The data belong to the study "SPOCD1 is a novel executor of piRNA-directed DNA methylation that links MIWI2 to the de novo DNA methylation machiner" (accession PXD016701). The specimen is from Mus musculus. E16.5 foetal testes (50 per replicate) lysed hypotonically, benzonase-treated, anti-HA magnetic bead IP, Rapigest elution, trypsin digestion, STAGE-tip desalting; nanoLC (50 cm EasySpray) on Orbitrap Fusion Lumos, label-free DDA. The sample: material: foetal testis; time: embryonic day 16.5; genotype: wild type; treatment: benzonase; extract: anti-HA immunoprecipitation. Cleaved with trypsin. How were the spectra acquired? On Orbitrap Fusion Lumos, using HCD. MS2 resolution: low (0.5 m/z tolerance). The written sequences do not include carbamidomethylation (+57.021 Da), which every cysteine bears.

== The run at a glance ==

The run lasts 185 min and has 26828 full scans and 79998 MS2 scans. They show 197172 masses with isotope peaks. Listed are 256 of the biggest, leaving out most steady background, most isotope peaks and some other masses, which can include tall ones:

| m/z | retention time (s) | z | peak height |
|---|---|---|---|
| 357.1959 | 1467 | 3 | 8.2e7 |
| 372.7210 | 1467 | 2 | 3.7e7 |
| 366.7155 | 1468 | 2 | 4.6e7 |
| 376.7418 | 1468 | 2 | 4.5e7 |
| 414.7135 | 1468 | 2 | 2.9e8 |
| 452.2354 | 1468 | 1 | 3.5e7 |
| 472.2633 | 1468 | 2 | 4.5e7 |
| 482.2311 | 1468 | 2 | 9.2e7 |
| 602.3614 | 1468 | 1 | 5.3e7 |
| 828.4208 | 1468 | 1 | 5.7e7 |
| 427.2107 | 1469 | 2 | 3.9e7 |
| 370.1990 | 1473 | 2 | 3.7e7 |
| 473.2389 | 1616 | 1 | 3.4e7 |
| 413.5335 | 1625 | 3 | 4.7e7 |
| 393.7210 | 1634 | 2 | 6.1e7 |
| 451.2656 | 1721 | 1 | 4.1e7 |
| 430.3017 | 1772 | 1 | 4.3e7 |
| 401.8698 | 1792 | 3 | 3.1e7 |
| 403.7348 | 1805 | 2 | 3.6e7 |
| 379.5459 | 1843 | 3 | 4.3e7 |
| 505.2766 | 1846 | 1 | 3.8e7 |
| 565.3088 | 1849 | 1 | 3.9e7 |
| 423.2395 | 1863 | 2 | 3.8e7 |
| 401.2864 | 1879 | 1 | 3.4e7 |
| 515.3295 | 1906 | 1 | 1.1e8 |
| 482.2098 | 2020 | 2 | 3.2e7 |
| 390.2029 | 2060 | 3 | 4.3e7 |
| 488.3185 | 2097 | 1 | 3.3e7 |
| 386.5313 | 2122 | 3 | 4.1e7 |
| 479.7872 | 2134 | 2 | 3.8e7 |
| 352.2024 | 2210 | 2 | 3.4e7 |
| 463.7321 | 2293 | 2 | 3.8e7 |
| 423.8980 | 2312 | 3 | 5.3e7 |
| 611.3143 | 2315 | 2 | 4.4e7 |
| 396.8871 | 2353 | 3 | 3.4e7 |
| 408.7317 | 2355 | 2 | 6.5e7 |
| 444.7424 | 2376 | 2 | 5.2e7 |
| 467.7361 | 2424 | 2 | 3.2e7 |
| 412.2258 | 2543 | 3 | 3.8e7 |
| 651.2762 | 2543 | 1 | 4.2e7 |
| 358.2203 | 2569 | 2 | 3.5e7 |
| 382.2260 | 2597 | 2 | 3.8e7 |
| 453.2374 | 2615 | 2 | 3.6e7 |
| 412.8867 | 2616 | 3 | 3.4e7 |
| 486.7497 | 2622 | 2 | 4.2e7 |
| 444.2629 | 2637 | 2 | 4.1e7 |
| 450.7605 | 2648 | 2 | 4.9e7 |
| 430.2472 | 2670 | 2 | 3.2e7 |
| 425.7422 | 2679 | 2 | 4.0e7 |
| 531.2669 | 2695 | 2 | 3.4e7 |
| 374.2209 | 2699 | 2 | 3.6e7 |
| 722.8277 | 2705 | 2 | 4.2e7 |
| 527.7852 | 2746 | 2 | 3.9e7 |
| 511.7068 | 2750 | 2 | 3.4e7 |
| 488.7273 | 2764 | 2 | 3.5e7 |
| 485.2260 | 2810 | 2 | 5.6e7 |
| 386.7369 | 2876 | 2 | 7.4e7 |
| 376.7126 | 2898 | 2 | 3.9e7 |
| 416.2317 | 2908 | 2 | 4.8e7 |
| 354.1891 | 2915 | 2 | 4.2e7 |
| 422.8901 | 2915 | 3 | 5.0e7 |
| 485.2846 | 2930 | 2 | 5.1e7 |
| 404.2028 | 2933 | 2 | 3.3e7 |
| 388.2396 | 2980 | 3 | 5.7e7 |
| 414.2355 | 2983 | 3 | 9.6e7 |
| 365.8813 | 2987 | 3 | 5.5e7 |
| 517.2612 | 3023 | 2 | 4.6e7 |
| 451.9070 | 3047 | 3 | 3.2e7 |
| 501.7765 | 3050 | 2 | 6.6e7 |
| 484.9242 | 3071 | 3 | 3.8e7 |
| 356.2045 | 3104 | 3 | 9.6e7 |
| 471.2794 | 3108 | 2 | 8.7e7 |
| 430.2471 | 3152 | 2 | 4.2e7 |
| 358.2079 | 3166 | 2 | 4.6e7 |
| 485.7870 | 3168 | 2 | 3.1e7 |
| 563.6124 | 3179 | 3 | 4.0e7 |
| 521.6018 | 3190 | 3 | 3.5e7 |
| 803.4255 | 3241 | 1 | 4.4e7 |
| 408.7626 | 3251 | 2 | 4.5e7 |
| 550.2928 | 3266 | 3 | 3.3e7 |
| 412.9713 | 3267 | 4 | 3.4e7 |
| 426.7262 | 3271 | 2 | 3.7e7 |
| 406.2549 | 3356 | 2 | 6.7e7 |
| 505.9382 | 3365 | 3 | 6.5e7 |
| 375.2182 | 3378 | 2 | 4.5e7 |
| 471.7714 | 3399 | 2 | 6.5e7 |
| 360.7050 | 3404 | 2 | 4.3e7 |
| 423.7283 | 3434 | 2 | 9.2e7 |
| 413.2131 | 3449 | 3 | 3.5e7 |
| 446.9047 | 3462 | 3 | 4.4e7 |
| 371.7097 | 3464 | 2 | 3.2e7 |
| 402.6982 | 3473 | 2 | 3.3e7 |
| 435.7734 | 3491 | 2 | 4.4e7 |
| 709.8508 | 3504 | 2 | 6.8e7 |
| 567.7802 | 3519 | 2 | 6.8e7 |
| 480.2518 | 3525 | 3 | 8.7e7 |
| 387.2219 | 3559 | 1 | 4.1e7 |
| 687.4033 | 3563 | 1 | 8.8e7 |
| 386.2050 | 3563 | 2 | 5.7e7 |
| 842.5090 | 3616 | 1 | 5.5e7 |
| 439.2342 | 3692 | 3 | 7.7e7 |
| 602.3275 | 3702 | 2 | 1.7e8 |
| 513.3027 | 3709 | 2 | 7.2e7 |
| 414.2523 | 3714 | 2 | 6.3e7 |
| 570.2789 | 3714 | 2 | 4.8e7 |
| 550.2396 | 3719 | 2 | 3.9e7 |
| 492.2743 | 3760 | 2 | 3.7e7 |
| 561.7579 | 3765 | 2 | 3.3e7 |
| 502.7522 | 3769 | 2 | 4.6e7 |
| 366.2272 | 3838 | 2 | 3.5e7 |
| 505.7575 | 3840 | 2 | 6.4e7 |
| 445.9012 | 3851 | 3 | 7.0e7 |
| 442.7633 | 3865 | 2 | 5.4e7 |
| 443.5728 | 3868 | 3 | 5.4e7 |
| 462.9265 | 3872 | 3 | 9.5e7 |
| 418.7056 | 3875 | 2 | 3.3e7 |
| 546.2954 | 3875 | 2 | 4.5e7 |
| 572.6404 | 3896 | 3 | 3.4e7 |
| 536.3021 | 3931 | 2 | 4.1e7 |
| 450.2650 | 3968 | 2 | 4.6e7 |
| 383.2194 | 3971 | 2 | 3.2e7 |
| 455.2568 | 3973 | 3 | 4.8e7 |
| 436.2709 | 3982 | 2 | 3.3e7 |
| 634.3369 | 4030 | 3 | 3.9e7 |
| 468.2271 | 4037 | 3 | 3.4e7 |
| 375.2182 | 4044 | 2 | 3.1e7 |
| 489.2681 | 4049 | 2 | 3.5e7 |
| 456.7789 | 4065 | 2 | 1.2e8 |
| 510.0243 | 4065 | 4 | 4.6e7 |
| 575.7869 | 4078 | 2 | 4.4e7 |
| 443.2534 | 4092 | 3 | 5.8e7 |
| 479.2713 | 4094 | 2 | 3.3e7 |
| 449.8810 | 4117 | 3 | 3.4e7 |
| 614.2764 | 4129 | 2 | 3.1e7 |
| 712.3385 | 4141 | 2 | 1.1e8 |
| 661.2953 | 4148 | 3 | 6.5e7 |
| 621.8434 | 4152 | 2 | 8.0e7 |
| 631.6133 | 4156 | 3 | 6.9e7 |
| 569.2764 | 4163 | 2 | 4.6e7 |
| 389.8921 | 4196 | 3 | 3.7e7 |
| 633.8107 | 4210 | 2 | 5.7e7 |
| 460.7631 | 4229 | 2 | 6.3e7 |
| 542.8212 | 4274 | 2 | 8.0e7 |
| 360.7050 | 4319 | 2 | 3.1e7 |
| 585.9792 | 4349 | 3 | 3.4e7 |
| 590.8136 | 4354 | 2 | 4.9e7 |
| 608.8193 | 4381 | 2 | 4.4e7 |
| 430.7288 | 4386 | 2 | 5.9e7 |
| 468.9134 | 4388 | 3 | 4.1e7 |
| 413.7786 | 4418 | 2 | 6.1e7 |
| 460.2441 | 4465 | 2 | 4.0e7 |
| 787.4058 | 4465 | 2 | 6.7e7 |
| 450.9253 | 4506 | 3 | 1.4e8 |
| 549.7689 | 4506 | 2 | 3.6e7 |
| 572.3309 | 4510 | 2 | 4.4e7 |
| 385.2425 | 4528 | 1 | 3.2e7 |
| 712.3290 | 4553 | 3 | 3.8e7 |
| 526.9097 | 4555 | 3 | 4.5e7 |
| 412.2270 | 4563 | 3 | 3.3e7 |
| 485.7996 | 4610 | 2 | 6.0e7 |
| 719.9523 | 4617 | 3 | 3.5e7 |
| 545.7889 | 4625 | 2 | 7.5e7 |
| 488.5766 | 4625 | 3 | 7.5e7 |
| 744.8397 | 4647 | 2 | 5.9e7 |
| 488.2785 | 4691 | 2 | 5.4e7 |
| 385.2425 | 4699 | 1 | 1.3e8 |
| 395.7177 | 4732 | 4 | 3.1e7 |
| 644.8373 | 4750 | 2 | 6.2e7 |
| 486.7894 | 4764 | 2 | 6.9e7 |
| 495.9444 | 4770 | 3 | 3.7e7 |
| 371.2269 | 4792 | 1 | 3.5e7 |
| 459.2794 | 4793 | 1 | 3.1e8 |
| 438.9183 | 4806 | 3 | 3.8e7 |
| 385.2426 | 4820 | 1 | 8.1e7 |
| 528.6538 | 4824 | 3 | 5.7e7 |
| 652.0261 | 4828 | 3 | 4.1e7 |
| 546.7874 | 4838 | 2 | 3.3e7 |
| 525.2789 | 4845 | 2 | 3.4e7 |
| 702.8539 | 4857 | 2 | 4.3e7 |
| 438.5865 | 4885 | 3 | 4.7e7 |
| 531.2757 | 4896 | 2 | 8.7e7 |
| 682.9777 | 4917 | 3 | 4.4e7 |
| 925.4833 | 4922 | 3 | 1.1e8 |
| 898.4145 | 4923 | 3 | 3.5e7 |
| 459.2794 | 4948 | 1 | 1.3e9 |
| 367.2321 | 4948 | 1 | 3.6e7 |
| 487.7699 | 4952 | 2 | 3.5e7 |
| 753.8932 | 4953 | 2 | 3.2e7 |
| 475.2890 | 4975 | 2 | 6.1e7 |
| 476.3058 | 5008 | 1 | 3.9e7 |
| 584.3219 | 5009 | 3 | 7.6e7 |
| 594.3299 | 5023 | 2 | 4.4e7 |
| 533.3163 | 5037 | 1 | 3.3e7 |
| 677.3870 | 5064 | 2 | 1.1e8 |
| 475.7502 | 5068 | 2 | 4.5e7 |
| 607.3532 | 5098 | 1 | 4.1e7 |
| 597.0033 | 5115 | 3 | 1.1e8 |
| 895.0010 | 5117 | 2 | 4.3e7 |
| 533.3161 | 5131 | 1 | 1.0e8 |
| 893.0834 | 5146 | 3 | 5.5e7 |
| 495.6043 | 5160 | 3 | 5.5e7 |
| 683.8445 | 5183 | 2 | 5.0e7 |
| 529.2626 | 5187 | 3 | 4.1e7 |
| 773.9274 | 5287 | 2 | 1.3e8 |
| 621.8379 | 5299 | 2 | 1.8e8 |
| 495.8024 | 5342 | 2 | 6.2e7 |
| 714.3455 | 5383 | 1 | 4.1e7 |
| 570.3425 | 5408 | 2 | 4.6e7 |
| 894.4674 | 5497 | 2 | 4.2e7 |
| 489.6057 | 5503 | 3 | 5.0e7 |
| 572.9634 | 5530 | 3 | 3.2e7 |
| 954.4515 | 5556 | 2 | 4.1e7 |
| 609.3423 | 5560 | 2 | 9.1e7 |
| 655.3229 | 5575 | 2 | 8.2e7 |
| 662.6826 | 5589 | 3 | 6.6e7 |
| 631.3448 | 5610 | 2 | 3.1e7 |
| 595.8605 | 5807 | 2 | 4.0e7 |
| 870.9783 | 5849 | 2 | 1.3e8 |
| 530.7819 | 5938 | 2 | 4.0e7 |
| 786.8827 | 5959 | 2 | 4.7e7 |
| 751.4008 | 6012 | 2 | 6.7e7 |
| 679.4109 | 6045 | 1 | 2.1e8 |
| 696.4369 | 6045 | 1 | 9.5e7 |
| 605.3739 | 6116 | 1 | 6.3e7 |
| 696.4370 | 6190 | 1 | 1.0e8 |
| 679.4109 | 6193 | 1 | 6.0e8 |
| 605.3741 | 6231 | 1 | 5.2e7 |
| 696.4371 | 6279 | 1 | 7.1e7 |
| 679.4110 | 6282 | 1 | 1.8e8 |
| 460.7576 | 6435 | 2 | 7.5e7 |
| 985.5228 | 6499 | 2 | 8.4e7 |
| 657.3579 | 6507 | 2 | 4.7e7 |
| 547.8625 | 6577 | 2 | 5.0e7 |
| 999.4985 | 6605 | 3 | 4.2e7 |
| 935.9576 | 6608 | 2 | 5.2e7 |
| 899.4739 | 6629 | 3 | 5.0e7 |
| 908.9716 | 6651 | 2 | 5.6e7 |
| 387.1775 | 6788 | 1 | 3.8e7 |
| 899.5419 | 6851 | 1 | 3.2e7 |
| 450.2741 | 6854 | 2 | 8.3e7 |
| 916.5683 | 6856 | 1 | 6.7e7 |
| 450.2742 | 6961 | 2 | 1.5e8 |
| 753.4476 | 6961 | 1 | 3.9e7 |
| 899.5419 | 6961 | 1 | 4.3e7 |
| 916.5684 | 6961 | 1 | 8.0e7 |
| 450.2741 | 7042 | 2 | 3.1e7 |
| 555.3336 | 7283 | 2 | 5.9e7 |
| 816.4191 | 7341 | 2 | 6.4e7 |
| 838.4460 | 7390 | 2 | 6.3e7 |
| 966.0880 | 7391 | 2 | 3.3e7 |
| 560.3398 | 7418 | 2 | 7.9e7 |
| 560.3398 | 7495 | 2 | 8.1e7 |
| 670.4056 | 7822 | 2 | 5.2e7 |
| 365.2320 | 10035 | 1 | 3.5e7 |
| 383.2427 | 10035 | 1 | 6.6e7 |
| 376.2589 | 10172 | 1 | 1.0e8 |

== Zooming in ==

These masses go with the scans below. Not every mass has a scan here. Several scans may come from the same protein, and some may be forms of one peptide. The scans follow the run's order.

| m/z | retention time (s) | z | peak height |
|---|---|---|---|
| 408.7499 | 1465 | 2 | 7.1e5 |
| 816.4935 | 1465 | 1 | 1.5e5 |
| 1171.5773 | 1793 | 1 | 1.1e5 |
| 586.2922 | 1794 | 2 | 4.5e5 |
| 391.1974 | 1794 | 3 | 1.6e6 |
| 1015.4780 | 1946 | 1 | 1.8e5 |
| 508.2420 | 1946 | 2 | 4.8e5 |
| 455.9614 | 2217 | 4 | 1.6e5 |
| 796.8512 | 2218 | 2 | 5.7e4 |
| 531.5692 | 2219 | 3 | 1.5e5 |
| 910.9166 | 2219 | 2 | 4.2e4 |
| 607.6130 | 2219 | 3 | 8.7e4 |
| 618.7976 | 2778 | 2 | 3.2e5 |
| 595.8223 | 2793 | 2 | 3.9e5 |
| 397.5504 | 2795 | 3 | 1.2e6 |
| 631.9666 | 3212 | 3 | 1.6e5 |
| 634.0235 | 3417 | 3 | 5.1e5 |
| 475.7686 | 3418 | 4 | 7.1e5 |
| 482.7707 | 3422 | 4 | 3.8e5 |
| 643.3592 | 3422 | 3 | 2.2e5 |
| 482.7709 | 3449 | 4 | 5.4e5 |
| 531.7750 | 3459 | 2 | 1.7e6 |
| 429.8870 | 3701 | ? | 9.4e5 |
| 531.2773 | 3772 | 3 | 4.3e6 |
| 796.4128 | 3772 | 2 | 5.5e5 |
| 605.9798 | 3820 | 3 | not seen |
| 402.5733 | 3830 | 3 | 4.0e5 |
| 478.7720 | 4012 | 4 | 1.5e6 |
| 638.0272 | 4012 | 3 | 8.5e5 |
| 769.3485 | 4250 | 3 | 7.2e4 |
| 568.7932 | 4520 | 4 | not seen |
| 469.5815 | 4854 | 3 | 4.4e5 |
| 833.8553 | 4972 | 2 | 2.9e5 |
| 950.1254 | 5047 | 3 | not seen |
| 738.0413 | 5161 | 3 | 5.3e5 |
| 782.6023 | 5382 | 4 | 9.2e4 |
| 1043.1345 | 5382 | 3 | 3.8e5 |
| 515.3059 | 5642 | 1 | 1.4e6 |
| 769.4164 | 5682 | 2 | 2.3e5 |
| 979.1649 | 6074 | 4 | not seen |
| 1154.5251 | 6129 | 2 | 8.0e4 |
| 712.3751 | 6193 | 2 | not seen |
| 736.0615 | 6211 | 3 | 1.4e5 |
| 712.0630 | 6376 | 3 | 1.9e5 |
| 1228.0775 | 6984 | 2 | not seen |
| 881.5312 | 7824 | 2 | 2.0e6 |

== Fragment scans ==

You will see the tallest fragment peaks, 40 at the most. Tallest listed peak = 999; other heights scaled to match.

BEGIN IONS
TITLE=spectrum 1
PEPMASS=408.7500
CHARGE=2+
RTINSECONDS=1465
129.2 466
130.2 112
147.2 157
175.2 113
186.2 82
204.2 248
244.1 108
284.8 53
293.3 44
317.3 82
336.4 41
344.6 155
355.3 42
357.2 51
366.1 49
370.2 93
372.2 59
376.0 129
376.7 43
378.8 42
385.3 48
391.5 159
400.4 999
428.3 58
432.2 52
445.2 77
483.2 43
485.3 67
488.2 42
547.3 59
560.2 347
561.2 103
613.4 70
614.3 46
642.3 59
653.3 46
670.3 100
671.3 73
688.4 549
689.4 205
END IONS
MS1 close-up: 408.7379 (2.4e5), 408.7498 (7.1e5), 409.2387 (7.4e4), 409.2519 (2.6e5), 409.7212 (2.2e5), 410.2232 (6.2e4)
Call: KKDQIGK - 0.99
From: Signal recognition particle subunit SRP72 (Srp72, F8VQC1)
Annotation: 129.2 is y1-H2O or b2^2; 147.2 is y1; 186.2 is y2-H2O; 204.2 is y2; 317.3 is y3; 344.6 is y6^2; 355.3 is b3-NH3; 372.2 is b3; 428.3 is y4-NH3; 445.2 is y4; 483.2 is b4-NH3; 560.2 is y5; 561.2 is y5 M+1; 613.4 is b5; 653.3 is b6-NH3; 670.3 is b6; 688.4 is y6; 689.4 is y6 M+1

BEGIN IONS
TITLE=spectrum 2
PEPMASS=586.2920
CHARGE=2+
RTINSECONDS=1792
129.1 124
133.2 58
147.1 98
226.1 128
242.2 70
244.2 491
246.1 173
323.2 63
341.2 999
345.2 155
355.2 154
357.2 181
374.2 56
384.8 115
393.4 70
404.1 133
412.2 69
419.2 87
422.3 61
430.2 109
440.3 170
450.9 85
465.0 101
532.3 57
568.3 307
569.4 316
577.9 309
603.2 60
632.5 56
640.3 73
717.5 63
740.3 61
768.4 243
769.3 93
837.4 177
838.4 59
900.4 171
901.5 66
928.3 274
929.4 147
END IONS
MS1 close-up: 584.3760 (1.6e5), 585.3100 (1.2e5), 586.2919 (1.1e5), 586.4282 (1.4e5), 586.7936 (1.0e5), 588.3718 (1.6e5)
Call: RGHAFAQCPK - 0.99
From: Zinc finger CCHC domain-containing protein 3 (Zcchc3, Q8BPK2)
Annotation: 129.1 is a1 or y1-H2O; 147.1 is y1; 226.1 is y2-H2O; 244.2 is y2; 323.2 is a3; 384.8 is b7^2; 404.1 is y3; 422.3 is b4; 465.0 is b8^2; 532.3 is y4; 569.4 is b5; 603.2 is y5; 640.3 is b6; 768.4 is b7; 769.3 is b7 M+1; 900.4 is a8; 928.3 is b8; 929.4 is b8 M+1

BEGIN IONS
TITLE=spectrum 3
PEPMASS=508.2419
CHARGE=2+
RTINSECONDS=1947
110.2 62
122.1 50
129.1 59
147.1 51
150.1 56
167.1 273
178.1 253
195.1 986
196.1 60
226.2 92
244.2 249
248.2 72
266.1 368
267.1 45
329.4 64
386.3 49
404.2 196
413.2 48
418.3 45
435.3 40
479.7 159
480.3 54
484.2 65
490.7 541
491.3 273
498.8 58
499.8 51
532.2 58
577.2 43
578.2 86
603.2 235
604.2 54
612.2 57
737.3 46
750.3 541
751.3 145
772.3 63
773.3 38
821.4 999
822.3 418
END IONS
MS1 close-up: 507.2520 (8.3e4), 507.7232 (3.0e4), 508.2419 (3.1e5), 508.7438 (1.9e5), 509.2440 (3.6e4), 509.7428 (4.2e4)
Relative to scan 2, the neutral mass is about 156.10 Da lighter. Shared peaks include that scan's y1, y2, y3, y4 and y5. Shifted by that mass: scan 2's b4 to 266.1 (b3 here), b5 to 413.2 (b4 here), b6 to 484.2 (b5 here), b7 to 612.2 (b6 here), b8 to 772.3 (b7 here).
Call: GHAFAQCPK - 0.99
From: Zinc finger CCHC domain-containing protein 3 (Zcchc3, Q8BPK2)
Annotation: 110.2 is H immonium; 129.1 is y1-H2O; 147.1 is y1; 167.1 is a2; 195.1 is b2; 226.2 is y2-H2O; 244.2 is y2; 248.2 is b3-H2O; 266.1 is b3; 404.2 is y3; 413.2 is b4; 479.7 is y8^2; 484.2 is b5; 532.2 is y4; 603.2 is y5; 604.2 is y5 M+1; 612.2 is b6; 750.3 is y6; 751.3 is y6 M+1; 772.3 is b7; 773.3 is b7 M+1; 821.4 is y7; 822.3 is y7 M+1

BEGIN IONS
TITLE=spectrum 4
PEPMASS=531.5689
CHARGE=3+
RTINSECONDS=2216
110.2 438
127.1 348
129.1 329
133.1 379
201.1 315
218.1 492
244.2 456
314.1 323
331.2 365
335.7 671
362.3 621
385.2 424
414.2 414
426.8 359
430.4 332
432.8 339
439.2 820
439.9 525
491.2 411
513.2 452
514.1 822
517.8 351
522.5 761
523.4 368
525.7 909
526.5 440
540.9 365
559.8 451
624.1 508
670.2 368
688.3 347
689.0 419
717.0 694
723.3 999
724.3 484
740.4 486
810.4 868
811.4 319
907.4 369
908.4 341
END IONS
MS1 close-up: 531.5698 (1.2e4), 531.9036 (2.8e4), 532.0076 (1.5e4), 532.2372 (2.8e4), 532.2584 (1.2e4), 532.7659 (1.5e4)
Call: CGEEGHLSPYCRK - 0.99
From: Zinc finger CCHC domain-containing protein 3 (Zcchc3, Q8BPK2)
Annotation: 110.2 is H immonium; 129.1 is y1-H2O; 133.1 is a1; 218.1 is b2; 335.7 is b6^2; 525.7 is precursor-H2O^3; 624.1 is y10^2; 670.2 is b6; 688.3 is y11^2; 717.0 is y12^2; 723.3 is y5; 724.3 is y5 M+1; 810.4 is y6; 811.4 is y6 M+1

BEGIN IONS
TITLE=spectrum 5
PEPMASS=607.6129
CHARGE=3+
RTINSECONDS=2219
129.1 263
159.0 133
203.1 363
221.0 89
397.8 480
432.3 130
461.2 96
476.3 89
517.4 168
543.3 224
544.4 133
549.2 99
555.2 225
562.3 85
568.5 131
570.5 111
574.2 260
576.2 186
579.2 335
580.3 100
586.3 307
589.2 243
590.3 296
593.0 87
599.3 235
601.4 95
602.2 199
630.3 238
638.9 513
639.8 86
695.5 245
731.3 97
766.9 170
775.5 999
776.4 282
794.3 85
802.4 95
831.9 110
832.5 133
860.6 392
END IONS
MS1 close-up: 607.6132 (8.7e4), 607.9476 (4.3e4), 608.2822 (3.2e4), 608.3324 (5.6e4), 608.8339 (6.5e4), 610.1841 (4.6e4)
Call: TGICIHETDSKGNCTK - 0.99
From: RING finger protein unkempt homolog (Unk, Q8BL48)
Annotation: 129.1 is y1-H2O; 159.0 is b2; 397.8 is y7^2; 432.3 is b4; 555.2 is y14^3; 570.5 is y10^2; 574.2 is y15^3; 579.2 is y5; 580.3 is y5 M+1; 638.9 is y11^2; 695.5 is y12^2; 775.5 is y13^2; 794.3 is y7; 831.9 is y14^2; 860.6 is y15^2

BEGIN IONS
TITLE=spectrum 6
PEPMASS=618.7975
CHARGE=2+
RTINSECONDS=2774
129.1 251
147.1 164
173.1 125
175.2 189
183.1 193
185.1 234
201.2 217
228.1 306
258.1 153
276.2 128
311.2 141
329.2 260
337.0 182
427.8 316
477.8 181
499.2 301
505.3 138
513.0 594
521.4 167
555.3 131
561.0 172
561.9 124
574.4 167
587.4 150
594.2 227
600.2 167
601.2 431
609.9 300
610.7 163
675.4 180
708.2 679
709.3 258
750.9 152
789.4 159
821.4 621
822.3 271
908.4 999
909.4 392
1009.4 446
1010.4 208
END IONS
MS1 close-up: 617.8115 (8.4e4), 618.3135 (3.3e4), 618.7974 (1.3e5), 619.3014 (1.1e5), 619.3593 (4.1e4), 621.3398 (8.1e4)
Call: AGVTSLNSCAEK - 0.99
From: Lysine-specific demethylase 3A (Kdm3a, Q6PCM1)
Annotation: 129.1 is b2; 147.1 is y1; 228.1 is b3; 258.1 is y2-H2O; 276.2 is y2; 311.2 is b4-H2O; 329.2 is b4; 505.3 is y9^2; 574.4 is y11-H2O^2; 594.2 is y5; 609.9 is precursor-H2O^2; 708.2 is y6; 709.3 is y6 M+1; 821.4 is y7; 822.3 is y7 M+1; 908.4 is y8; 909.4 is y8 M+1; 1009.4 is y9; 1010.4 is y9 M+1

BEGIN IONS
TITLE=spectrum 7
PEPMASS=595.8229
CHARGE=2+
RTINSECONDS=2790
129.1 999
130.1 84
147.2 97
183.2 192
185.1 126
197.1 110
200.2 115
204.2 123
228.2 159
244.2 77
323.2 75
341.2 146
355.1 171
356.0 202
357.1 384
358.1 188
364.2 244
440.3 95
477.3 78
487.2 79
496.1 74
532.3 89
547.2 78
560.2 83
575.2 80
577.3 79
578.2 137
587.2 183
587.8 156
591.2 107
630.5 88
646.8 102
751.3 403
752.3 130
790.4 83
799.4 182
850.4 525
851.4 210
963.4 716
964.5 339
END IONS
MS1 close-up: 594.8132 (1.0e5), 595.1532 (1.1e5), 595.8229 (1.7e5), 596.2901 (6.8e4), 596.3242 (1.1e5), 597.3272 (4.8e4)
Call: KVIVCNLCGK - 0.99
From: Zinc finger CCHC domain-containing protein 3 (Zcchc3, Q8BPK2)
Annotation: 129.1 is y1-H2O; 147.2 is y1; 200.2 is a2; 204.2 is y2; 228.2 is b2; 323.2 is b3-H2O; 341.2 is b3; 364.2 is y3; 440.3 is b4; 477.3 is y4; 532.3 is y9^2; 591.2 is y5; 751.3 is y6; 752.3 is y6 M+1; 799.4 is a7; 850.4 is y7; 851.4 is y7 M+1; 963.4 is y8; 964.5 is y8 M+1

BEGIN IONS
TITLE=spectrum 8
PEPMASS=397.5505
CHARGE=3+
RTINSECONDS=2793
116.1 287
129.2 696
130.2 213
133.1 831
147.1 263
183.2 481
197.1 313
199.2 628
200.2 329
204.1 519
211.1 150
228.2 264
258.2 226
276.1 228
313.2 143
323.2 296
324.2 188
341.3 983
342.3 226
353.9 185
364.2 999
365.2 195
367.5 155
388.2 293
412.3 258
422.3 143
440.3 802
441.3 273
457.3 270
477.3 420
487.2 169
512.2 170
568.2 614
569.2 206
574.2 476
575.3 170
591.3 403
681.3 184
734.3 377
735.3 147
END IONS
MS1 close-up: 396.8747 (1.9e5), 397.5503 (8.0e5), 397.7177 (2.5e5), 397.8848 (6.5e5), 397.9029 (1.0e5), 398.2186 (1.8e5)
Same neutral mass as scan 7, at another charge and at about the same time. Shared peaks include scan 7's b2, b3, b4, y1, y2, y3, y4 and y5.
Call: KVIVCNLCGK - 0.99
From: Zinc finger CCHC domain-containing protein 3 (Zcchc3, Q8BPK2)
Annotation: 129.2 is y1-H2O; 147.1 is y1; 204.1 is y2; 211.1 is b2-NH3; 228.2 is b2; 313.2 is a3; 323.2 is b3-H2O; 341.3 is b3; 364.2 is y3; 365.2 is y3 M+1; 412.3 is a4; 422.3 is b4-H2O; 440.3 is b4; 441.3 is b4 M+1; 477.3 is y4; 591.3 is y5

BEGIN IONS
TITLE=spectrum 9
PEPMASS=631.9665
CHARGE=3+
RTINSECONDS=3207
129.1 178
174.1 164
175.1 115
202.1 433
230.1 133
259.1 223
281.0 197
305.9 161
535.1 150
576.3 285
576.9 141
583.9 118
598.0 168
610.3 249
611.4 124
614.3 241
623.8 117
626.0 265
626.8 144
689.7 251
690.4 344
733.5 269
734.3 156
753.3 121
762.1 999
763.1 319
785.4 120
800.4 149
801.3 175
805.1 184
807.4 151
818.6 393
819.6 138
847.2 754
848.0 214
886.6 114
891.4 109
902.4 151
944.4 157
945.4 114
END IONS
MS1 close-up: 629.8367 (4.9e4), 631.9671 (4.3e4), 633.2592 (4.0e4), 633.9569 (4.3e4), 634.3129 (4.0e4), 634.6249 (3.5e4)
Call: NSGLGSPSHLCSSPPGPSR - 0.99
From: RING finger protein unkempt homolog (Unk, Q8BL48)
Annotation: 174.1 is a2; 202.1 is b2; 259.1 is b3; 305.9 is y6^2; 598.0 is y11^2; 610.3 is y6; 611.4 is y6 M+1; 626.0 is precursor-H2O^3; 689.7 is y13^2; 733.5 is y14^2; 762.1 is y15^2; 818.6 is y16^2; 847.2 is y17^2; 944.4 is y9; 945.4 is y9 M+1

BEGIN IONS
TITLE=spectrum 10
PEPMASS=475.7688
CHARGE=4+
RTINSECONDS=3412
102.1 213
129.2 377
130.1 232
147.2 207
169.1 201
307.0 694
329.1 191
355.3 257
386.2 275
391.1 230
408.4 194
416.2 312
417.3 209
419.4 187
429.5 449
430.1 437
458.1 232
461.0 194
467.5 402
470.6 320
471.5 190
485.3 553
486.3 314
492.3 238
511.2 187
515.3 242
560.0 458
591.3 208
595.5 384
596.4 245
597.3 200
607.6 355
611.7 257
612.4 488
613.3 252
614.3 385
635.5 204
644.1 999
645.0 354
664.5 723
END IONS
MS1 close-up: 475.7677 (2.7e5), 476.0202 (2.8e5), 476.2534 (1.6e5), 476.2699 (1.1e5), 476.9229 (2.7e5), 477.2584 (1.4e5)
Call: KTVGVEPAADGKGVVVVM(ox)K - 0.99
From: Large ribosomal subunit protein eL28 (Rpl28, P41105)
Annotation: 129.2 is y1-H2O; 147.2 is y1; 329.1 is b3; 386.2 is b4; 470.6 is b15^3; 485.3 is b5; 492.3 is y4; 560.0 is y11^2; 591.3 is y5; 595.5 is y12^2; 614.3 is b6; 644.1 is y13^2

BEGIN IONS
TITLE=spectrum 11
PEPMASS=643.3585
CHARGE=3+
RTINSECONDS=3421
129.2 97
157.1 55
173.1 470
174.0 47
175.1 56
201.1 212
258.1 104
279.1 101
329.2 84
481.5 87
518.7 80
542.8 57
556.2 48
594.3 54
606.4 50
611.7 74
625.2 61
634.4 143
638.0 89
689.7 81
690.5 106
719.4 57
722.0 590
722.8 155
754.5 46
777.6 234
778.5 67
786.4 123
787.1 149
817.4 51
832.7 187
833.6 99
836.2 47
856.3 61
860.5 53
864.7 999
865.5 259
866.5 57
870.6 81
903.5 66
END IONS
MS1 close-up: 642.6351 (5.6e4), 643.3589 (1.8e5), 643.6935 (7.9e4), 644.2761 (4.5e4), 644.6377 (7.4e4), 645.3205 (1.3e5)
Call: TVGVEPAADGKGVVVVM(ox)KR - 0.90
From: Large ribosomal subunit protein eL28 (Rpl28, P41105)
Annotation: 157.1 is y1-H2O; 173.1 is a2; 175.1 is y1; 201.1 is b2; 258.1 is b3; 329.2 is a4; 638.0 is y12^2; 690.5 is b15^2; 722.0 is y14^2; 777.6 is y15-H2O^2; 786.4 is y15^2; 836.2 is y16^2; 864.7 is y17^2; 903.5 is y8

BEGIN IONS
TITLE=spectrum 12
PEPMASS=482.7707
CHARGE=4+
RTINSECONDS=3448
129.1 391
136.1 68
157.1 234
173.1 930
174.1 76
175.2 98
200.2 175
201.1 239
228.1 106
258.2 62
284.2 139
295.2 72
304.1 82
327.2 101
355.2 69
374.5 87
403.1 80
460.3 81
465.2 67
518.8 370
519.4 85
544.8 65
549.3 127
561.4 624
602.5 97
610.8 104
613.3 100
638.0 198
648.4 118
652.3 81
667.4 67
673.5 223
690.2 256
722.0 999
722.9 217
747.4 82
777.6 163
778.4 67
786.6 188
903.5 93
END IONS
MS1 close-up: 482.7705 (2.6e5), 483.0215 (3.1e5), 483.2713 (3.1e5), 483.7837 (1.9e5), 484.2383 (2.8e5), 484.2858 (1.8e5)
Same neutral mass as scan 11, at another charge and at about the same time. The peaks in common include scan 11's b2, b3, y1, y8, y12^2, y14^2 and y15^2.
Call: TVGVEPAADGKGVVVVM(ox)KR - 0.99
From: Large ribosomal subunit protein eL28 (Rpl28, P41105)
Annotation: 157.1 is y1-H2O; 173.1 is a2; 175.2 is y1; 201.1 is b2; 258.2 is b3; 374.5 is y6^2; 544.8 is y10^2; 549.3 is y4; 602.5 is y11^2; 638.0 is y12^2; 648.4 is y5; 673.5 is y13^2; 722.0 is y14^2; 747.4 is y6; 777.6 is y15-H2O^2; 786.6 is y15^2; 903.5 is y8

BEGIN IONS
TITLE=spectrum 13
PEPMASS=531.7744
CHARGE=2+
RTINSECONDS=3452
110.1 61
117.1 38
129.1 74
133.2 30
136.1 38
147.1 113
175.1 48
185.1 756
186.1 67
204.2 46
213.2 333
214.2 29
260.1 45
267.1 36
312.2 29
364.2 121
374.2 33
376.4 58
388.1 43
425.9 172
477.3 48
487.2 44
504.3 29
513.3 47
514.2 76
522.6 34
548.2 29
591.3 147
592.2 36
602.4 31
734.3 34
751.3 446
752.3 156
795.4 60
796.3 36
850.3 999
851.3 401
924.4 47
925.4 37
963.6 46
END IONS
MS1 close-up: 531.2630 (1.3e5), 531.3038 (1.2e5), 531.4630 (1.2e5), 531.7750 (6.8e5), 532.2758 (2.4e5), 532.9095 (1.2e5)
Compared with scan 8, this peptide measures about 128.10 Da lighter. Shared peaks include that scan's y1, y2, y3, y4 and y5. Shifted by that mass: that scan's b3 to 213.2 (b2 here), b4 to 312.2 (b3 here).
Call: VIVCNLCGK - 0.99
From: Zinc finger CCHC domain-containing protein 3 (Zcchc3, Q8BPK2)
Annotation: 129.1 is y1-H2O; 147.1 is y1; 185.1 is a2; 204.2 is y2; 213.2 is b2; 312.2 is b3; 364.2 is y3; 376.4 is y6^2; 425.9 is y7^2; 477.3 is y4; 591.3 is y5; 592.2 is y5 M+1; 734.3 is y6-NH3; 751.3 is y6; 752.3 is y6 M+1; 850.3 is y7; 851.3 is y7 M+1; 963.6 is y8

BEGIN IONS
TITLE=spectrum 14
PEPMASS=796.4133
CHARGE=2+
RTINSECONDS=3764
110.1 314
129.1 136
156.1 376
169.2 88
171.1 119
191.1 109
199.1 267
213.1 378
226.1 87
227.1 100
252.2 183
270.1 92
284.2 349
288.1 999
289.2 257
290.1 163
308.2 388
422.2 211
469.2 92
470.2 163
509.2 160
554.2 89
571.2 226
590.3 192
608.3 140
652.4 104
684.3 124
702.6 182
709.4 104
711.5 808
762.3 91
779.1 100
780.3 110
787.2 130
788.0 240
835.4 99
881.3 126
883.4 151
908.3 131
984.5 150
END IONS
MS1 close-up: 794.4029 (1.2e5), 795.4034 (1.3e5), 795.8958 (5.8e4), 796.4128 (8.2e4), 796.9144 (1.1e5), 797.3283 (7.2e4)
Call: AVHNSVTAQLTSVAGH - 0.99
From: Zinc finger CCHC domain-containing protein 3 (Zcchc3, Q8BPK2)
Annotation: 110.1 is H immonium; 156.1 is y1; 171.1 is b2; 213.1 is y2; 284.2 is y3; 308.2 is b3; 422.2 is b4; 470.2 is y5; 509.2 is b5; 571.2 is y6; 590.3 is b6-H2O; 608.3 is b6; 684.3 is y7; 709.4 is b7; 711.5 is y14^2; 762.3 is b8-H2O; 780.3 is b8; 787.2 is precursor-H2O^2; 883.4 is y9; 908.3 is b9; 984.5 is y10

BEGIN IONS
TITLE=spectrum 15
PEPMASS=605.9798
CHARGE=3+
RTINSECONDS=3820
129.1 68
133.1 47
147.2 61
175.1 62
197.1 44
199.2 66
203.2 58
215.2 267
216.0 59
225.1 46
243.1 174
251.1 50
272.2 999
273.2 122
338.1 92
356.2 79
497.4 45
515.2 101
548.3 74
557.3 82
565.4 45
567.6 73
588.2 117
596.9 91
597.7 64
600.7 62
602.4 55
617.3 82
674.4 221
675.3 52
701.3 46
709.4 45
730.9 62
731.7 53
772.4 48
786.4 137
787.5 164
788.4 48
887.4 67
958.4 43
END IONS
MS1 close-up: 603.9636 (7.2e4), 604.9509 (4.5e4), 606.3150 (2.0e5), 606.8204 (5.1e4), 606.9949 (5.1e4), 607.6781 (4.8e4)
Call: EILLGCTAATPSSKDPR - 0.99
From: Lysine-specific demethylase 3A (Kdm3a, Q6PCM1)
Annotation: 175.1 is y1; 215.2 is a2; 225.1 is b2-H2O; 243.1 is b2; 272.2 is y2; 338.1 is b3-H2O or y10-H2O^3; 356.2 is b3; 515.2 is y4; 602.4 is y5; 674.4 is y13^2; 730.9 is y14^2; 786.4 is y7; 787.5 is b7 or y15^2; 887.4 is y8; 958.4 is y9

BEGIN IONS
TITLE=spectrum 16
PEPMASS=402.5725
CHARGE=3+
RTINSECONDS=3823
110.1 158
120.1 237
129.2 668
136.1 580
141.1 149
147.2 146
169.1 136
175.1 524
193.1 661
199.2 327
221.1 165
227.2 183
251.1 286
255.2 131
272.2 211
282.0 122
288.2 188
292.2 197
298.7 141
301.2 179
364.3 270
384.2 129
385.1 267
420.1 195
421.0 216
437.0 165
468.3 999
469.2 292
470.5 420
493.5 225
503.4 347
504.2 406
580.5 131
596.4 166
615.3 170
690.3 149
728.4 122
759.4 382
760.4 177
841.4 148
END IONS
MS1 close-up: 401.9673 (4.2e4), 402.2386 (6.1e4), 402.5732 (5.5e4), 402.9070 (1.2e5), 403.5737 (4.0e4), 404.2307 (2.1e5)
Call: GYLIYKPVPR - 0.99
From: Melanoma-associated antigen H1 (Mageh1, Q9NWG9)
Annotation: 136.1 is Y immonium; 175.1 is y1; 193.1 is a2; 221.1 is b2; 255.2 is y2-NH3; 272.2 is y2; 298.7 is y5^2; 437.0 is y7^2; 468.3 is y4; 469.2 is y4 M+1; 493.5 is y8^2; 596.4 is y5; 759.4 is y6; 760.4 is y6 M+1

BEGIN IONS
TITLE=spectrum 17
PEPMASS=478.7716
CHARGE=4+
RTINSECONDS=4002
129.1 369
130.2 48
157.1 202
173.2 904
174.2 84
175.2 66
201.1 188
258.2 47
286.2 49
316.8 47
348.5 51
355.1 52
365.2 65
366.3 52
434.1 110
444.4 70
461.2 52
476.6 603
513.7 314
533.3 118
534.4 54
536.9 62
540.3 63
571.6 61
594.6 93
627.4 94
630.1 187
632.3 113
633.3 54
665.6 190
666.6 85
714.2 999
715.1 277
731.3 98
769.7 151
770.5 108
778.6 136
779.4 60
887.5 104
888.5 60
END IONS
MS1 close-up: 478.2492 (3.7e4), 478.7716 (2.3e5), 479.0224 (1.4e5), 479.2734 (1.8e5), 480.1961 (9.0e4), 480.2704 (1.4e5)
Compared with scan 11, the neutral mass is about 16.00 Da lighter. The peaks in common include that scan's b2 and b3. Moved by the same mass, divided by the ion's charge: scan 11's y8 to 887.5, y12^2 to 630.1, y14^2 to 714.2, y15^2 to 778.6.
Call: TVGVEPAADGKGVVVVMKR - 0.99
From: Large ribosomal subunit protein eL28 (Rpl28, P41105)
Annotation: 157.1 is y1-H2O; 173.2 is a2; 201.1 is b2; 258.2 is b3; 286.2 is y2-NH3; 316.8 is y5^2; 434.1 is y3; 444.4 is y8^2; 476.6 is y14^3; 513.7 is b11^2; 533.3 is y4; 534.4 is y4 M+1; 536.9 is y10^2; 594.6 is y11^2; 630.1 is y12^2; 665.6 is y13^2; 714.2 is y14^2; 769.7 is y15-H2O^2; 778.6 is y15^2; 887.5 is y8; 888.5 is y8 M+1

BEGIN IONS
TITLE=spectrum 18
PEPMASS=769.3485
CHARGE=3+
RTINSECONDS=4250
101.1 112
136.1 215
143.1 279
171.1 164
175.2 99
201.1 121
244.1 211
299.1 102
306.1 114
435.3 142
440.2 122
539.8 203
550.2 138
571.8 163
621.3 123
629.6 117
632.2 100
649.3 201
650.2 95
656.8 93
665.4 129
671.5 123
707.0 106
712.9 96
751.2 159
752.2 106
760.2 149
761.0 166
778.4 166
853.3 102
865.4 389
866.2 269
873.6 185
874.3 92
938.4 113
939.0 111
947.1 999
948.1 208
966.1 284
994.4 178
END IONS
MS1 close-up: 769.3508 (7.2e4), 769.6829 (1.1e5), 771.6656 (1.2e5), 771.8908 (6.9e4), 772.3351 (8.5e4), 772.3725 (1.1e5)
Call: AVQDPARDPQYAESEVDEMR - 0.99
From: Cytoplasmic dynein 2 light intermediate chain 1 (Dync2li1, Q8K0T2)
Annotation: 136.1 is Y immonium; 143.1 is a2; 171.1 is b2; 175.2 is y1; 299.1 is b3; 306.1 is y2; 435.3 is y3; 539.8 is b10^2; 550.2 is y4; 621.3 is b11^2; 649.3 is y5; 650.2 is y5 M+1; 656.8 is b12^2; 778.4 is y6; 853.3 is b8; 865.4 is y7; 866.2 is y7 M+1; 947.1 is y16^2; 994.4 is y8

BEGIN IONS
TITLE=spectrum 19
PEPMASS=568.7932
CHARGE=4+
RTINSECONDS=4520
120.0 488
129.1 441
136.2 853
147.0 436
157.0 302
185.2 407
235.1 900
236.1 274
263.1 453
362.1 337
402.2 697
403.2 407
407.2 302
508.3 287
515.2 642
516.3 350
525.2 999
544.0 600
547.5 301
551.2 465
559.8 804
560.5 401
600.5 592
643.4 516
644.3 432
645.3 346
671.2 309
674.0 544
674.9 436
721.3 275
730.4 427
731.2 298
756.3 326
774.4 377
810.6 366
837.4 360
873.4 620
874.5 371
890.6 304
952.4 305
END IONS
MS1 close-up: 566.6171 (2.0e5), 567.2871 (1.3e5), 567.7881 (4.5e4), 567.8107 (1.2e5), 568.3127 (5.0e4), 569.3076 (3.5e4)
Call: YVTGACCLFLAGKVEETPKK as its M+1 isotope - 0.99
From: Cyclin-K (Ccnk, O88874)
Annotation: 120.0 is F immonium; 129.1 is y1-H2O; 136.2 is Y immonium; 147.0 is y1; 235.1 is a2; 263.1 is b2; 508.3 is y9^2; 544.0 is y10^2; 600.5 is y11^2; 674.0 is y12^2; 721.3 is b13^2; 730.4 is y13^2; 810.6 is y14^2; 890.6 is y15^2

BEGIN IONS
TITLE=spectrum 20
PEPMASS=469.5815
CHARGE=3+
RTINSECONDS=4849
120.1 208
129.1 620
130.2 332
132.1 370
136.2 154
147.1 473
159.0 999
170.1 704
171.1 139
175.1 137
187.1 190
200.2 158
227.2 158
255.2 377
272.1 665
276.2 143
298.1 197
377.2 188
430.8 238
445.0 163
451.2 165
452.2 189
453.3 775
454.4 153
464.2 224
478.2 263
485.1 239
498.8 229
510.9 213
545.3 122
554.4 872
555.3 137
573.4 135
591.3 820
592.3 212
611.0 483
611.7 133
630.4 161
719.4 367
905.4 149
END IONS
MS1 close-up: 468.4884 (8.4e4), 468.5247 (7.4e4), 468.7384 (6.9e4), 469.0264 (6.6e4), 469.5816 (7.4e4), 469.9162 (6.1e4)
Call: WISDWKLTTEK - 0.99
From: Eukaryotic translation initiation factor 3 subunit M (Eif3m, Q99JX4)
Annotation: 129.1 is y1-H2O; 147.1 is y1; 159.0 is W immonium; 272.1 is a2; 276.2 is y2; 377.2 is y3; 453.3 is y7^2; 478.2 is y4; 510.9 is y8^2; 545.3 is y9-H2O^2; 554.4 is y9^2; 591.3 is y5; 592.3 is y5 M+1; 611.0 is y10^2; 719.4 is y6; 905.4 is y7

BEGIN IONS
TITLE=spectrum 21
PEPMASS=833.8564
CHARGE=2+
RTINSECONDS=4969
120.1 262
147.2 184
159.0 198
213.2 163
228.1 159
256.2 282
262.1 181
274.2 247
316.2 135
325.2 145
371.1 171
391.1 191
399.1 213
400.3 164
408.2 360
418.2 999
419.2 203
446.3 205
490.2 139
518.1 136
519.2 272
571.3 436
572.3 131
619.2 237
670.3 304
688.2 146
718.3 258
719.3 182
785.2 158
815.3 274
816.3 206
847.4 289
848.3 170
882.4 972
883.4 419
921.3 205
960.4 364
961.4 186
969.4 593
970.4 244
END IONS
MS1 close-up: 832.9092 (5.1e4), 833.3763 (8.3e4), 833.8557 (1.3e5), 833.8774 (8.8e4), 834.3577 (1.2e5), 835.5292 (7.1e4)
Call: DGTFNYSPDVYCTK - 0.99
From: RING finger protein unkempt homolog (Unk, Q8BL48)
Annotation: 120.1 is F immonium; 147.2 is y1; 256.2 is b3-H2O; 274.2 is b3; 391.1 is y3-NH3; 408.2 is y3; 518.1 is b5-NH3; 571.3 is y4; 572.3 is y4 M+1; 670.3 is y5; 785.2 is b7 or y6; 882.4 is y7; 883.4 is y7 M+1; 969.4 is y8; 970.4 is y8 M+1

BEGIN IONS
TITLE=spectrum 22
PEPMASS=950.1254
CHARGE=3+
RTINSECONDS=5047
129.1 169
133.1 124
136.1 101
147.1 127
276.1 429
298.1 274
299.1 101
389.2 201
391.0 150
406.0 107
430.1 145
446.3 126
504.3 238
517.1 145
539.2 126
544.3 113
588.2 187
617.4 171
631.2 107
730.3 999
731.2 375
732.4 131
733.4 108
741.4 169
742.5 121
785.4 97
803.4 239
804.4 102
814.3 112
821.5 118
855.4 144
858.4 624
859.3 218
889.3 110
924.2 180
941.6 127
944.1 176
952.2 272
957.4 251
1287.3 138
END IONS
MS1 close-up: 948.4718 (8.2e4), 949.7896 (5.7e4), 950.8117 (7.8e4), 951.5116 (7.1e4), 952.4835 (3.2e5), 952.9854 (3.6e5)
Call: DCLQALEDGHSTSSIYLVKPENTNR as its M+1 isotope - 0.99
From: Angiopoietin-related protein 2 (Angptl2, Q9R045)
Annotation: 136.1 is Y immonium; 276.1 is b2; 389.2 is b3; 504.3 is y4; 517.1 is b4; 588.2 is b5; 617.4 is y10^2; 730.3 is y6; 731.2 is y6 M+1; 855.4 is y15^2; 858.4 is y7; 859.3 is y7 M+1; 889.3 is b16^2; 944.1 is precursor-H2O^3; 952.2 is y17^2; 957.4 is y8

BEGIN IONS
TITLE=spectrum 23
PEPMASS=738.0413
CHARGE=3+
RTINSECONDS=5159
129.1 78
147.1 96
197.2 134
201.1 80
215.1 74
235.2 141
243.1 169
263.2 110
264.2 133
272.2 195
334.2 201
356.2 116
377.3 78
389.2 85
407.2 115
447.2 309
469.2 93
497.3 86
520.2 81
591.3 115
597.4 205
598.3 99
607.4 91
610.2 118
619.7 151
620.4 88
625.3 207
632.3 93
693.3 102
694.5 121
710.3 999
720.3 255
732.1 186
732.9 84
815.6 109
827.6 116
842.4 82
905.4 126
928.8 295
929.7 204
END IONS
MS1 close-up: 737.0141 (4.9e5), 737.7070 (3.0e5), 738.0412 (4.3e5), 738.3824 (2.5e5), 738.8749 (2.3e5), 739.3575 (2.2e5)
Call: QNLPEELSSCLNTKPEVPR as its M+1 isotope - 0.90
From: Lysine-specific demethylase 3A (Kdm3a, Q6PCM1)
Annotation: 215.1 is a2; 243.1 is b2; 272.2 is y2; 356.2 is b3; 597.4 is y5; 598.3 is y5 M+1; 607.4 is y10^2; 619.7 is y16^3; 693.3 is b12^2 or b6-H2O; 694.5 is y12^2; 732.1 is precursor-H2O^3; 815.6 is y14^2; 928.8 is y16^2

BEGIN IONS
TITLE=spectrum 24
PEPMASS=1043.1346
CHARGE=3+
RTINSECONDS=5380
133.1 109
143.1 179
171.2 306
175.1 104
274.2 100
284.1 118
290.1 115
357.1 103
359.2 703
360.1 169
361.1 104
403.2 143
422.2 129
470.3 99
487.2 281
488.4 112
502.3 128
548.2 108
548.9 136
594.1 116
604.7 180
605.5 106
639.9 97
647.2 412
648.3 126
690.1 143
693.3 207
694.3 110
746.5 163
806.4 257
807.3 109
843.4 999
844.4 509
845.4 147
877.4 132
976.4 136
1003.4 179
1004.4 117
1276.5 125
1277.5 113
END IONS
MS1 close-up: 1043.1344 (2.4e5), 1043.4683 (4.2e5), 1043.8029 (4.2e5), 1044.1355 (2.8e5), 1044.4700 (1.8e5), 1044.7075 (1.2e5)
Call: AVLPCQHAVLCELCAEGSECPVCQPSR - 0.99
From: RING finger protein unkempt homolog (Unk, Q8BL48)
Annotation: 143.1 is a2; 171.2 is b2; 175.1 is y1; 284.1 is b3; 359.2 is y3; 360.1 is y3 M+1; 422.2 is y7^2; 487.2 is y4; 502.3 is y8^2; 647.2 is y5; 648.3 is y5 M+1; 690.1 is b12^2; 746.5 is b13^2; 806.4 is b7; 807.3 is b7 M+1; 843.4 is y7; 844.4 is y7 M+1; 877.4 is b8; 976.4 is b9; 1003.4 is y8; 1004.4 is y8 M+1; 1276.5 is y11; 1277.5 is y11 M+1

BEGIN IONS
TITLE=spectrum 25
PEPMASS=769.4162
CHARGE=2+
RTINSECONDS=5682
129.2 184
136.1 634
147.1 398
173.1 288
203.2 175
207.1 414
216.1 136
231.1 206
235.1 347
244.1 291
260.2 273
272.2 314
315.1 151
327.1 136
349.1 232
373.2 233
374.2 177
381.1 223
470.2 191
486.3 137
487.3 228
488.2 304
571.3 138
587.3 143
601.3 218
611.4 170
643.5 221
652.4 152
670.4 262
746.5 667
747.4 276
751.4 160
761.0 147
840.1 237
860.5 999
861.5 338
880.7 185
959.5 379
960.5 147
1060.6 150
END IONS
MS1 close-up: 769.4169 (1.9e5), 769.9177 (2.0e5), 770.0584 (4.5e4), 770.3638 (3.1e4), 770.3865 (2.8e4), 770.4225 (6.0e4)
Call: YANETVNPYLIIK - 0.99
From: Calpain-6 (Capn6, O35646)
Annotation: 129.2 is y1-H2O; 147.1 is y1; 207.1 is a2; 235.1 is b2; 260.2 is y2; 349.1 is b3; 373.2 is y3; 486.3 is y4; 643.5 is y11-H2O^2; 652.4 is y11^2; 746.5 is y6; 747.4 is y6 M+1; 860.5 is y7; 861.5 is y7 M+1; 959.5 is y8; 960.5 is y8 M+1; 1060.6 is y9

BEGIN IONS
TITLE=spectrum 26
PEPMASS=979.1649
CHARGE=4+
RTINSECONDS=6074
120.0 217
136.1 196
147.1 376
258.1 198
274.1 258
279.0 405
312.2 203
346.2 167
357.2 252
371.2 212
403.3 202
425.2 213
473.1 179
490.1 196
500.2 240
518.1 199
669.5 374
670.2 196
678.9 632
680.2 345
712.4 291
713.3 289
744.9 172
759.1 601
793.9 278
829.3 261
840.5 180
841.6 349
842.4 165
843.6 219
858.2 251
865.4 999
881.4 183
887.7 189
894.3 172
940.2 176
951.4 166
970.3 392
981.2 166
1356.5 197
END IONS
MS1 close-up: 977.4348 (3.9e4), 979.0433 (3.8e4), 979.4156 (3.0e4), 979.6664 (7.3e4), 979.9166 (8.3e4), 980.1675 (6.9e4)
Call: DGTFNYSPDVYCTKYDEATGLCPEGDECPFLHR - 0.90
From: RING finger protein unkempt homolog (Unk, Q8BL48)
Annotation: 120.0 is F immonium; 136.1 is Y immonium; 274.1 is b3; 312.2 is y2; 403.3 is b4-H2O; 425.2 is y3; 669.5 is y5; 678.9 is y11^2; 680.2 is b6-H2O; 759.1 is y12^2; 865.4 is b8-NH3; 940.2 is y23^3; 1356.5 is y11

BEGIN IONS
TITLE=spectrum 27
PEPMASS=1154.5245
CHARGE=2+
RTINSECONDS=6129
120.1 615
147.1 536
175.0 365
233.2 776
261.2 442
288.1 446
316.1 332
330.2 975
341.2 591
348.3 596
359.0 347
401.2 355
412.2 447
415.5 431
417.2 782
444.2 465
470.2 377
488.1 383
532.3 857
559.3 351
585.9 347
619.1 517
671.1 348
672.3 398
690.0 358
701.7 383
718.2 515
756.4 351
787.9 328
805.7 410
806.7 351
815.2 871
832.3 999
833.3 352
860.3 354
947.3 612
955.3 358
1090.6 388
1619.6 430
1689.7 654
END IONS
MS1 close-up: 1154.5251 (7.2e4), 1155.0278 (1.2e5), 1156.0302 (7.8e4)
Call: FLSLSAAEGNEGGQDNWDLER - 0.99
From: Lysine-specific demethylase 3A (Kdm3a, Q6PCM1)
Annotation: 175.0 is y1; 233.2 is a2; 261.2 is b2; 330.2 is b3-H2O; 348.3 is b3; 417.2 is y3; 532.3 is y4; 619.1 is b6; 672.3 is b7-H2O; 718.2 is y5; 832.3 is y6; 833.3 is y6 M+1; 947.3 is y7; 1689.7 is y15

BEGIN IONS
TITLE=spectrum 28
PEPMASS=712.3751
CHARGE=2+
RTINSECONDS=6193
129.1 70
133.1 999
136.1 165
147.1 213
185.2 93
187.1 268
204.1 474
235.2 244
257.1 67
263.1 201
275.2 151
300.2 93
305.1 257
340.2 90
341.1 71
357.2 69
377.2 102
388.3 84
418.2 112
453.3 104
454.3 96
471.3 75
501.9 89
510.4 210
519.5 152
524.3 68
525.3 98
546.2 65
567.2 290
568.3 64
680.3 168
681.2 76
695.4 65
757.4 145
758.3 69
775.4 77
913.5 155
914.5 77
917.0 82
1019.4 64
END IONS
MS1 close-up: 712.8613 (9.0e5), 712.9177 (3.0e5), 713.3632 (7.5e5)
Call: not identified

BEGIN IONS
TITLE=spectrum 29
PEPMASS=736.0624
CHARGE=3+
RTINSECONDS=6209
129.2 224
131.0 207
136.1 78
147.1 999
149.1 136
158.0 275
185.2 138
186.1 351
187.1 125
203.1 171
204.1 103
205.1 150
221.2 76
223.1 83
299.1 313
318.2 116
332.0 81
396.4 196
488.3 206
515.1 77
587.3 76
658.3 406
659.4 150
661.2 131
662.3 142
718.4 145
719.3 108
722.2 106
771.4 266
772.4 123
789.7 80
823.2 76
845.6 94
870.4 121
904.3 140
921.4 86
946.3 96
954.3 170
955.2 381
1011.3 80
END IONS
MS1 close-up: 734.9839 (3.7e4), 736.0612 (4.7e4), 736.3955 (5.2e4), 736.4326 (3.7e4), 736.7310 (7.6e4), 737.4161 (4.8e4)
Call: NAITDDYKVTSQVLGLGINGK - 0.99
From: MAP kinase-activated protein kinase 2 (Mapkapk2, P49138)
Annotation: 129.2 is y1-H2O; 136.1 is Y immonium; 147.1 is y1; 158.0 is a2; 186.1 is b2; 204.1 is y2; 299.1 is b3; 318.2 is y3; 488.3 is y5; 515.1 is b5; 658.3 is y7; 659.4 is y7 M+1; 718.4 is b13^2; 771.4 is y8; 772.4 is y8 M+1; 870.4 is y9; 904.3 is y17^2 or b8-NH3; 921.4 is b8; 954.3 is y18^2; 1011.3 is y19^2

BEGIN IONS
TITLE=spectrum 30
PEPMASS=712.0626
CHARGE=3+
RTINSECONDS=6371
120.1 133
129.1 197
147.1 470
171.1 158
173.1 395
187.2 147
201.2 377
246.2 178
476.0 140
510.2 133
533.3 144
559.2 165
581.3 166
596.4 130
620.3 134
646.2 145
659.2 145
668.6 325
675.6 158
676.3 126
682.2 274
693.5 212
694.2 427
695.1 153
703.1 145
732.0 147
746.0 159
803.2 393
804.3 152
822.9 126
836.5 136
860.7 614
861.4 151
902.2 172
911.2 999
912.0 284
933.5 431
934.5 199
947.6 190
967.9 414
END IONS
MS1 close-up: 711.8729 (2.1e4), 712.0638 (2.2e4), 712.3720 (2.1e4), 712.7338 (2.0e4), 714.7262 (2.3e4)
Call: LSLTDNQTVSKEFQALIVK - 0.99
From: Lysine-specific demethylase 3A (Kdm3a, Q6PCM1)
Annotation: 120.1 is F immonium; 129.1 is y1-H2O; 147.1 is y1; 173.1 is a2; 201.2 is b2; 246.2 is y2; 659.2 is b12^2; 682.2 is y12^2; 746.0 is y13^2; 803.2 is y14^2; 822.9 is b15-H2O^2; 860.7 is y15^2; 911.2 is y16^2; 947.6 is y8; 967.9 is y17^2

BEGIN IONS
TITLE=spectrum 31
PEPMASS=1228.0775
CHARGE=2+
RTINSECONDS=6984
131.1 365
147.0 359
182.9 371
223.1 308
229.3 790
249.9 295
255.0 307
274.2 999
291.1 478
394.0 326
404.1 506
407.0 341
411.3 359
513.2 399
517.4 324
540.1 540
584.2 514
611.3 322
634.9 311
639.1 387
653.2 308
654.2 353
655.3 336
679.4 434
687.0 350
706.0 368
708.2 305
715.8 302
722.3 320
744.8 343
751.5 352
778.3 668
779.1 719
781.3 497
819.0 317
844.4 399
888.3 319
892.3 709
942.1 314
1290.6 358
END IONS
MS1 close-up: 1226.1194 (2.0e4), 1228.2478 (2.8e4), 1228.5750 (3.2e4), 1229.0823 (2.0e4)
Call: ICYTDVEGNLGVLENVCDLSGK - 0.90
From: WD repeat and HMG-box DNA-binding protein 1 (Wdhd1, P59328)
Annotation: 147.0 is y1; 274.2 is b2; 291.1 is y3; 404.1 is y4; 653.2 is b5; 679.4 is y6; 778.3 is y7; 892.3 is y8; 1290.6 is y12

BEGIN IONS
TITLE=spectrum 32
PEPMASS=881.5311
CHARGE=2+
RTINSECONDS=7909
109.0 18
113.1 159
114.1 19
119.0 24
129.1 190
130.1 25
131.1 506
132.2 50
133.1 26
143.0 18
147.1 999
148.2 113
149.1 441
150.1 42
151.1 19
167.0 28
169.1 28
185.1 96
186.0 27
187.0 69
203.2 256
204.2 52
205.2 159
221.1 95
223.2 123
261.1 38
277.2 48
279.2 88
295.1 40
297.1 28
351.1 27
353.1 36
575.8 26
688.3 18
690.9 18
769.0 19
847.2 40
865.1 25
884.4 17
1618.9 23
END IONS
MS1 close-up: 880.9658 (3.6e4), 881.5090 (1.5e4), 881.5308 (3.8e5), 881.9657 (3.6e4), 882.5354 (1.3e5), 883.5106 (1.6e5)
Call: no peptide assigned

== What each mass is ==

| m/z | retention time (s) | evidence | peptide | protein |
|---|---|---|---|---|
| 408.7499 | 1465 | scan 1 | KKDQIGK | Srp72 |
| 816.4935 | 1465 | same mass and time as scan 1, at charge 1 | KKDQIGK | Srp72 |
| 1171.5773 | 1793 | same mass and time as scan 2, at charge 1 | RGHAFAQCPK | Zcchc3 |
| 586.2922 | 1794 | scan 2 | RGHAFAQCPK | Zcchc3 |
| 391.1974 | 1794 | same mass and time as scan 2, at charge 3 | RGHAFAQCPK | Zcchc3 |
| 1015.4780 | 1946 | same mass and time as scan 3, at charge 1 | GHAFAQCPK | Zcchc3 |
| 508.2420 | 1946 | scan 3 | GHAFAQCPK | Zcchc3 |
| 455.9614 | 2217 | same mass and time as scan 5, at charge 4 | TGICIHETDSKGNCTK | Unk |
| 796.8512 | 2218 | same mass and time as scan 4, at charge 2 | CGEEGHLSPYCRK | Zcchc3 |
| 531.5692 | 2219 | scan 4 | CGEEGHLSPYCRK | Zcchc3 |
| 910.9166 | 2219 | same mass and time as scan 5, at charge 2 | TGICIHETDSKGNCTK | Unk |
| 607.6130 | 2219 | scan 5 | TGICIHETDSKGNCTK | Unk |
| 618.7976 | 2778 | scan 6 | AGVTSLNSCAEK | Kdm3a |
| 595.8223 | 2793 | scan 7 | KVIVCNLCGK | Zcchc3 |
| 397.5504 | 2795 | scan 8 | KVIVCNLCGK | Zcchc3 |
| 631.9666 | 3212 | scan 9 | NSGLGSPSHLCSSPPGPSR | Unk |
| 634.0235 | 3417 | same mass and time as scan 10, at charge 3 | KTVGVEPAADGKGVVVVM(ox)K | Rpl28 |
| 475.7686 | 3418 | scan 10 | KTVGVEPAADGKGVVVVM(ox)K | Rpl28 |
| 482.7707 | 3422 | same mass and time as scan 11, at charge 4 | TVGVEPAADGKGVVVVM(ox)KR | Rpl28 |
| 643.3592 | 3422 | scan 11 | TVGVEPAADGKGVVVVM(ox)KR | Rpl28 |
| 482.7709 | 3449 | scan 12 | TVGVEPAADGKGVVVVM(ox)KR | Rpl28 |
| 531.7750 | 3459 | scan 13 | VIVCNLCGK | Zcchc3 |
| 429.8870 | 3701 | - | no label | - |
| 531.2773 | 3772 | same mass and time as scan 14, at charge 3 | AVHNSVTAQLTSVAGH | Zcchc3 |
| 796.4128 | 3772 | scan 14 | AVHNSVTAQLTSVAGH | Zcchc3 |
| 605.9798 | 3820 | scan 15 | EILLGCTAATPSSKDPR | Kdm3a |
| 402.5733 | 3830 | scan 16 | GYLIYKPVPR | Mageh1 |
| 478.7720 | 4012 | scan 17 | TVGVEPAADGKGVVVVMKR | Rpl28 |
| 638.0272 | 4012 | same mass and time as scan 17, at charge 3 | TVGVEPAADGKGVVVVMKR | Rpl28 |
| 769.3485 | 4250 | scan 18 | AVQDPARDPQYAESEVDEMR | Dync2li1 |
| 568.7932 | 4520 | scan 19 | YVTGACCLFLAGKVEETPKK as its M+1 isotope | Ccnk |
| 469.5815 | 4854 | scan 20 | WISDWKLTTEK | Eif3m |
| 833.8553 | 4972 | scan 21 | DGTFNYSPDVYCTK | Unk |
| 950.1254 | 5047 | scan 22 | DCLQALEDGHSTSSIYLVKPENTNR as its M+1 isotope | Angptl2 |
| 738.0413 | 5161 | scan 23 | QNLPEELSSCLNTKPEVPR as its M+1 isotope | Kdm3a |
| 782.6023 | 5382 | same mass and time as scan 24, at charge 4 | AVLPCQHAVLCELCAEGSECPVCQPSR | Unk |
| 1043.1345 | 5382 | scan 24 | AVLPCQHAVLCELCAEGSECPVCQPSR | Unk |
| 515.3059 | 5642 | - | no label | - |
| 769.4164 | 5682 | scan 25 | YANETVNPYLIIK | Capn6 |
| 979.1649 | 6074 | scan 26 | DGTFNYSPDVYCTKYDEATGLCPEGDECPFLHR | Unk |
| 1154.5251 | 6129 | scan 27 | FLSLSAAEGNEGGQDNWDLER | Kdm3a |
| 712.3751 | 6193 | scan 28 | no label | - |
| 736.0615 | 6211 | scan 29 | NAITDDYKVTSQVLGLGINGK | Mapkapk2 |
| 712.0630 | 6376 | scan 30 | LSLTDNQTVSKEFQALIVK | Kdm3a |
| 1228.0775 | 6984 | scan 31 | ICYTDVEGNLGVLENVCDLSGK | Wdhd1 |
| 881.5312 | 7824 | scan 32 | no label | - |

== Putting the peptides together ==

- Scans 2, 3, 4, 7, 8, 13 and 14: 6 peptides of Zinc finger CCHC domain-containing protein 3 (Zcchc3, Q8BPK2). These scans cover residues 353-400 of its 400 residues.
- Scans 5, 9, 21, 24 and 26: 5 peptides of RING finger protein unkempt homolog (Unk, Q8BL48). These scans cover residues 79-111, 127-142, 373-391 and 778-804 of its 810 residues.
- Scans 6, 15, 23, 27 and 30: 5 peptides of Lysine-specific demethylase 3A (Kdm3a, Q6PCM1). These scans cover residues 17-37, 158-176, 299-315, 340-358 and 459-470 of its 1323 residues.
- Scans 10, 11, 12 and 17: 2 peptides of Large ribosomal subunit protein eL28 (Rpl28, P41105). These scans cover residues 47-66 of its 137 residues.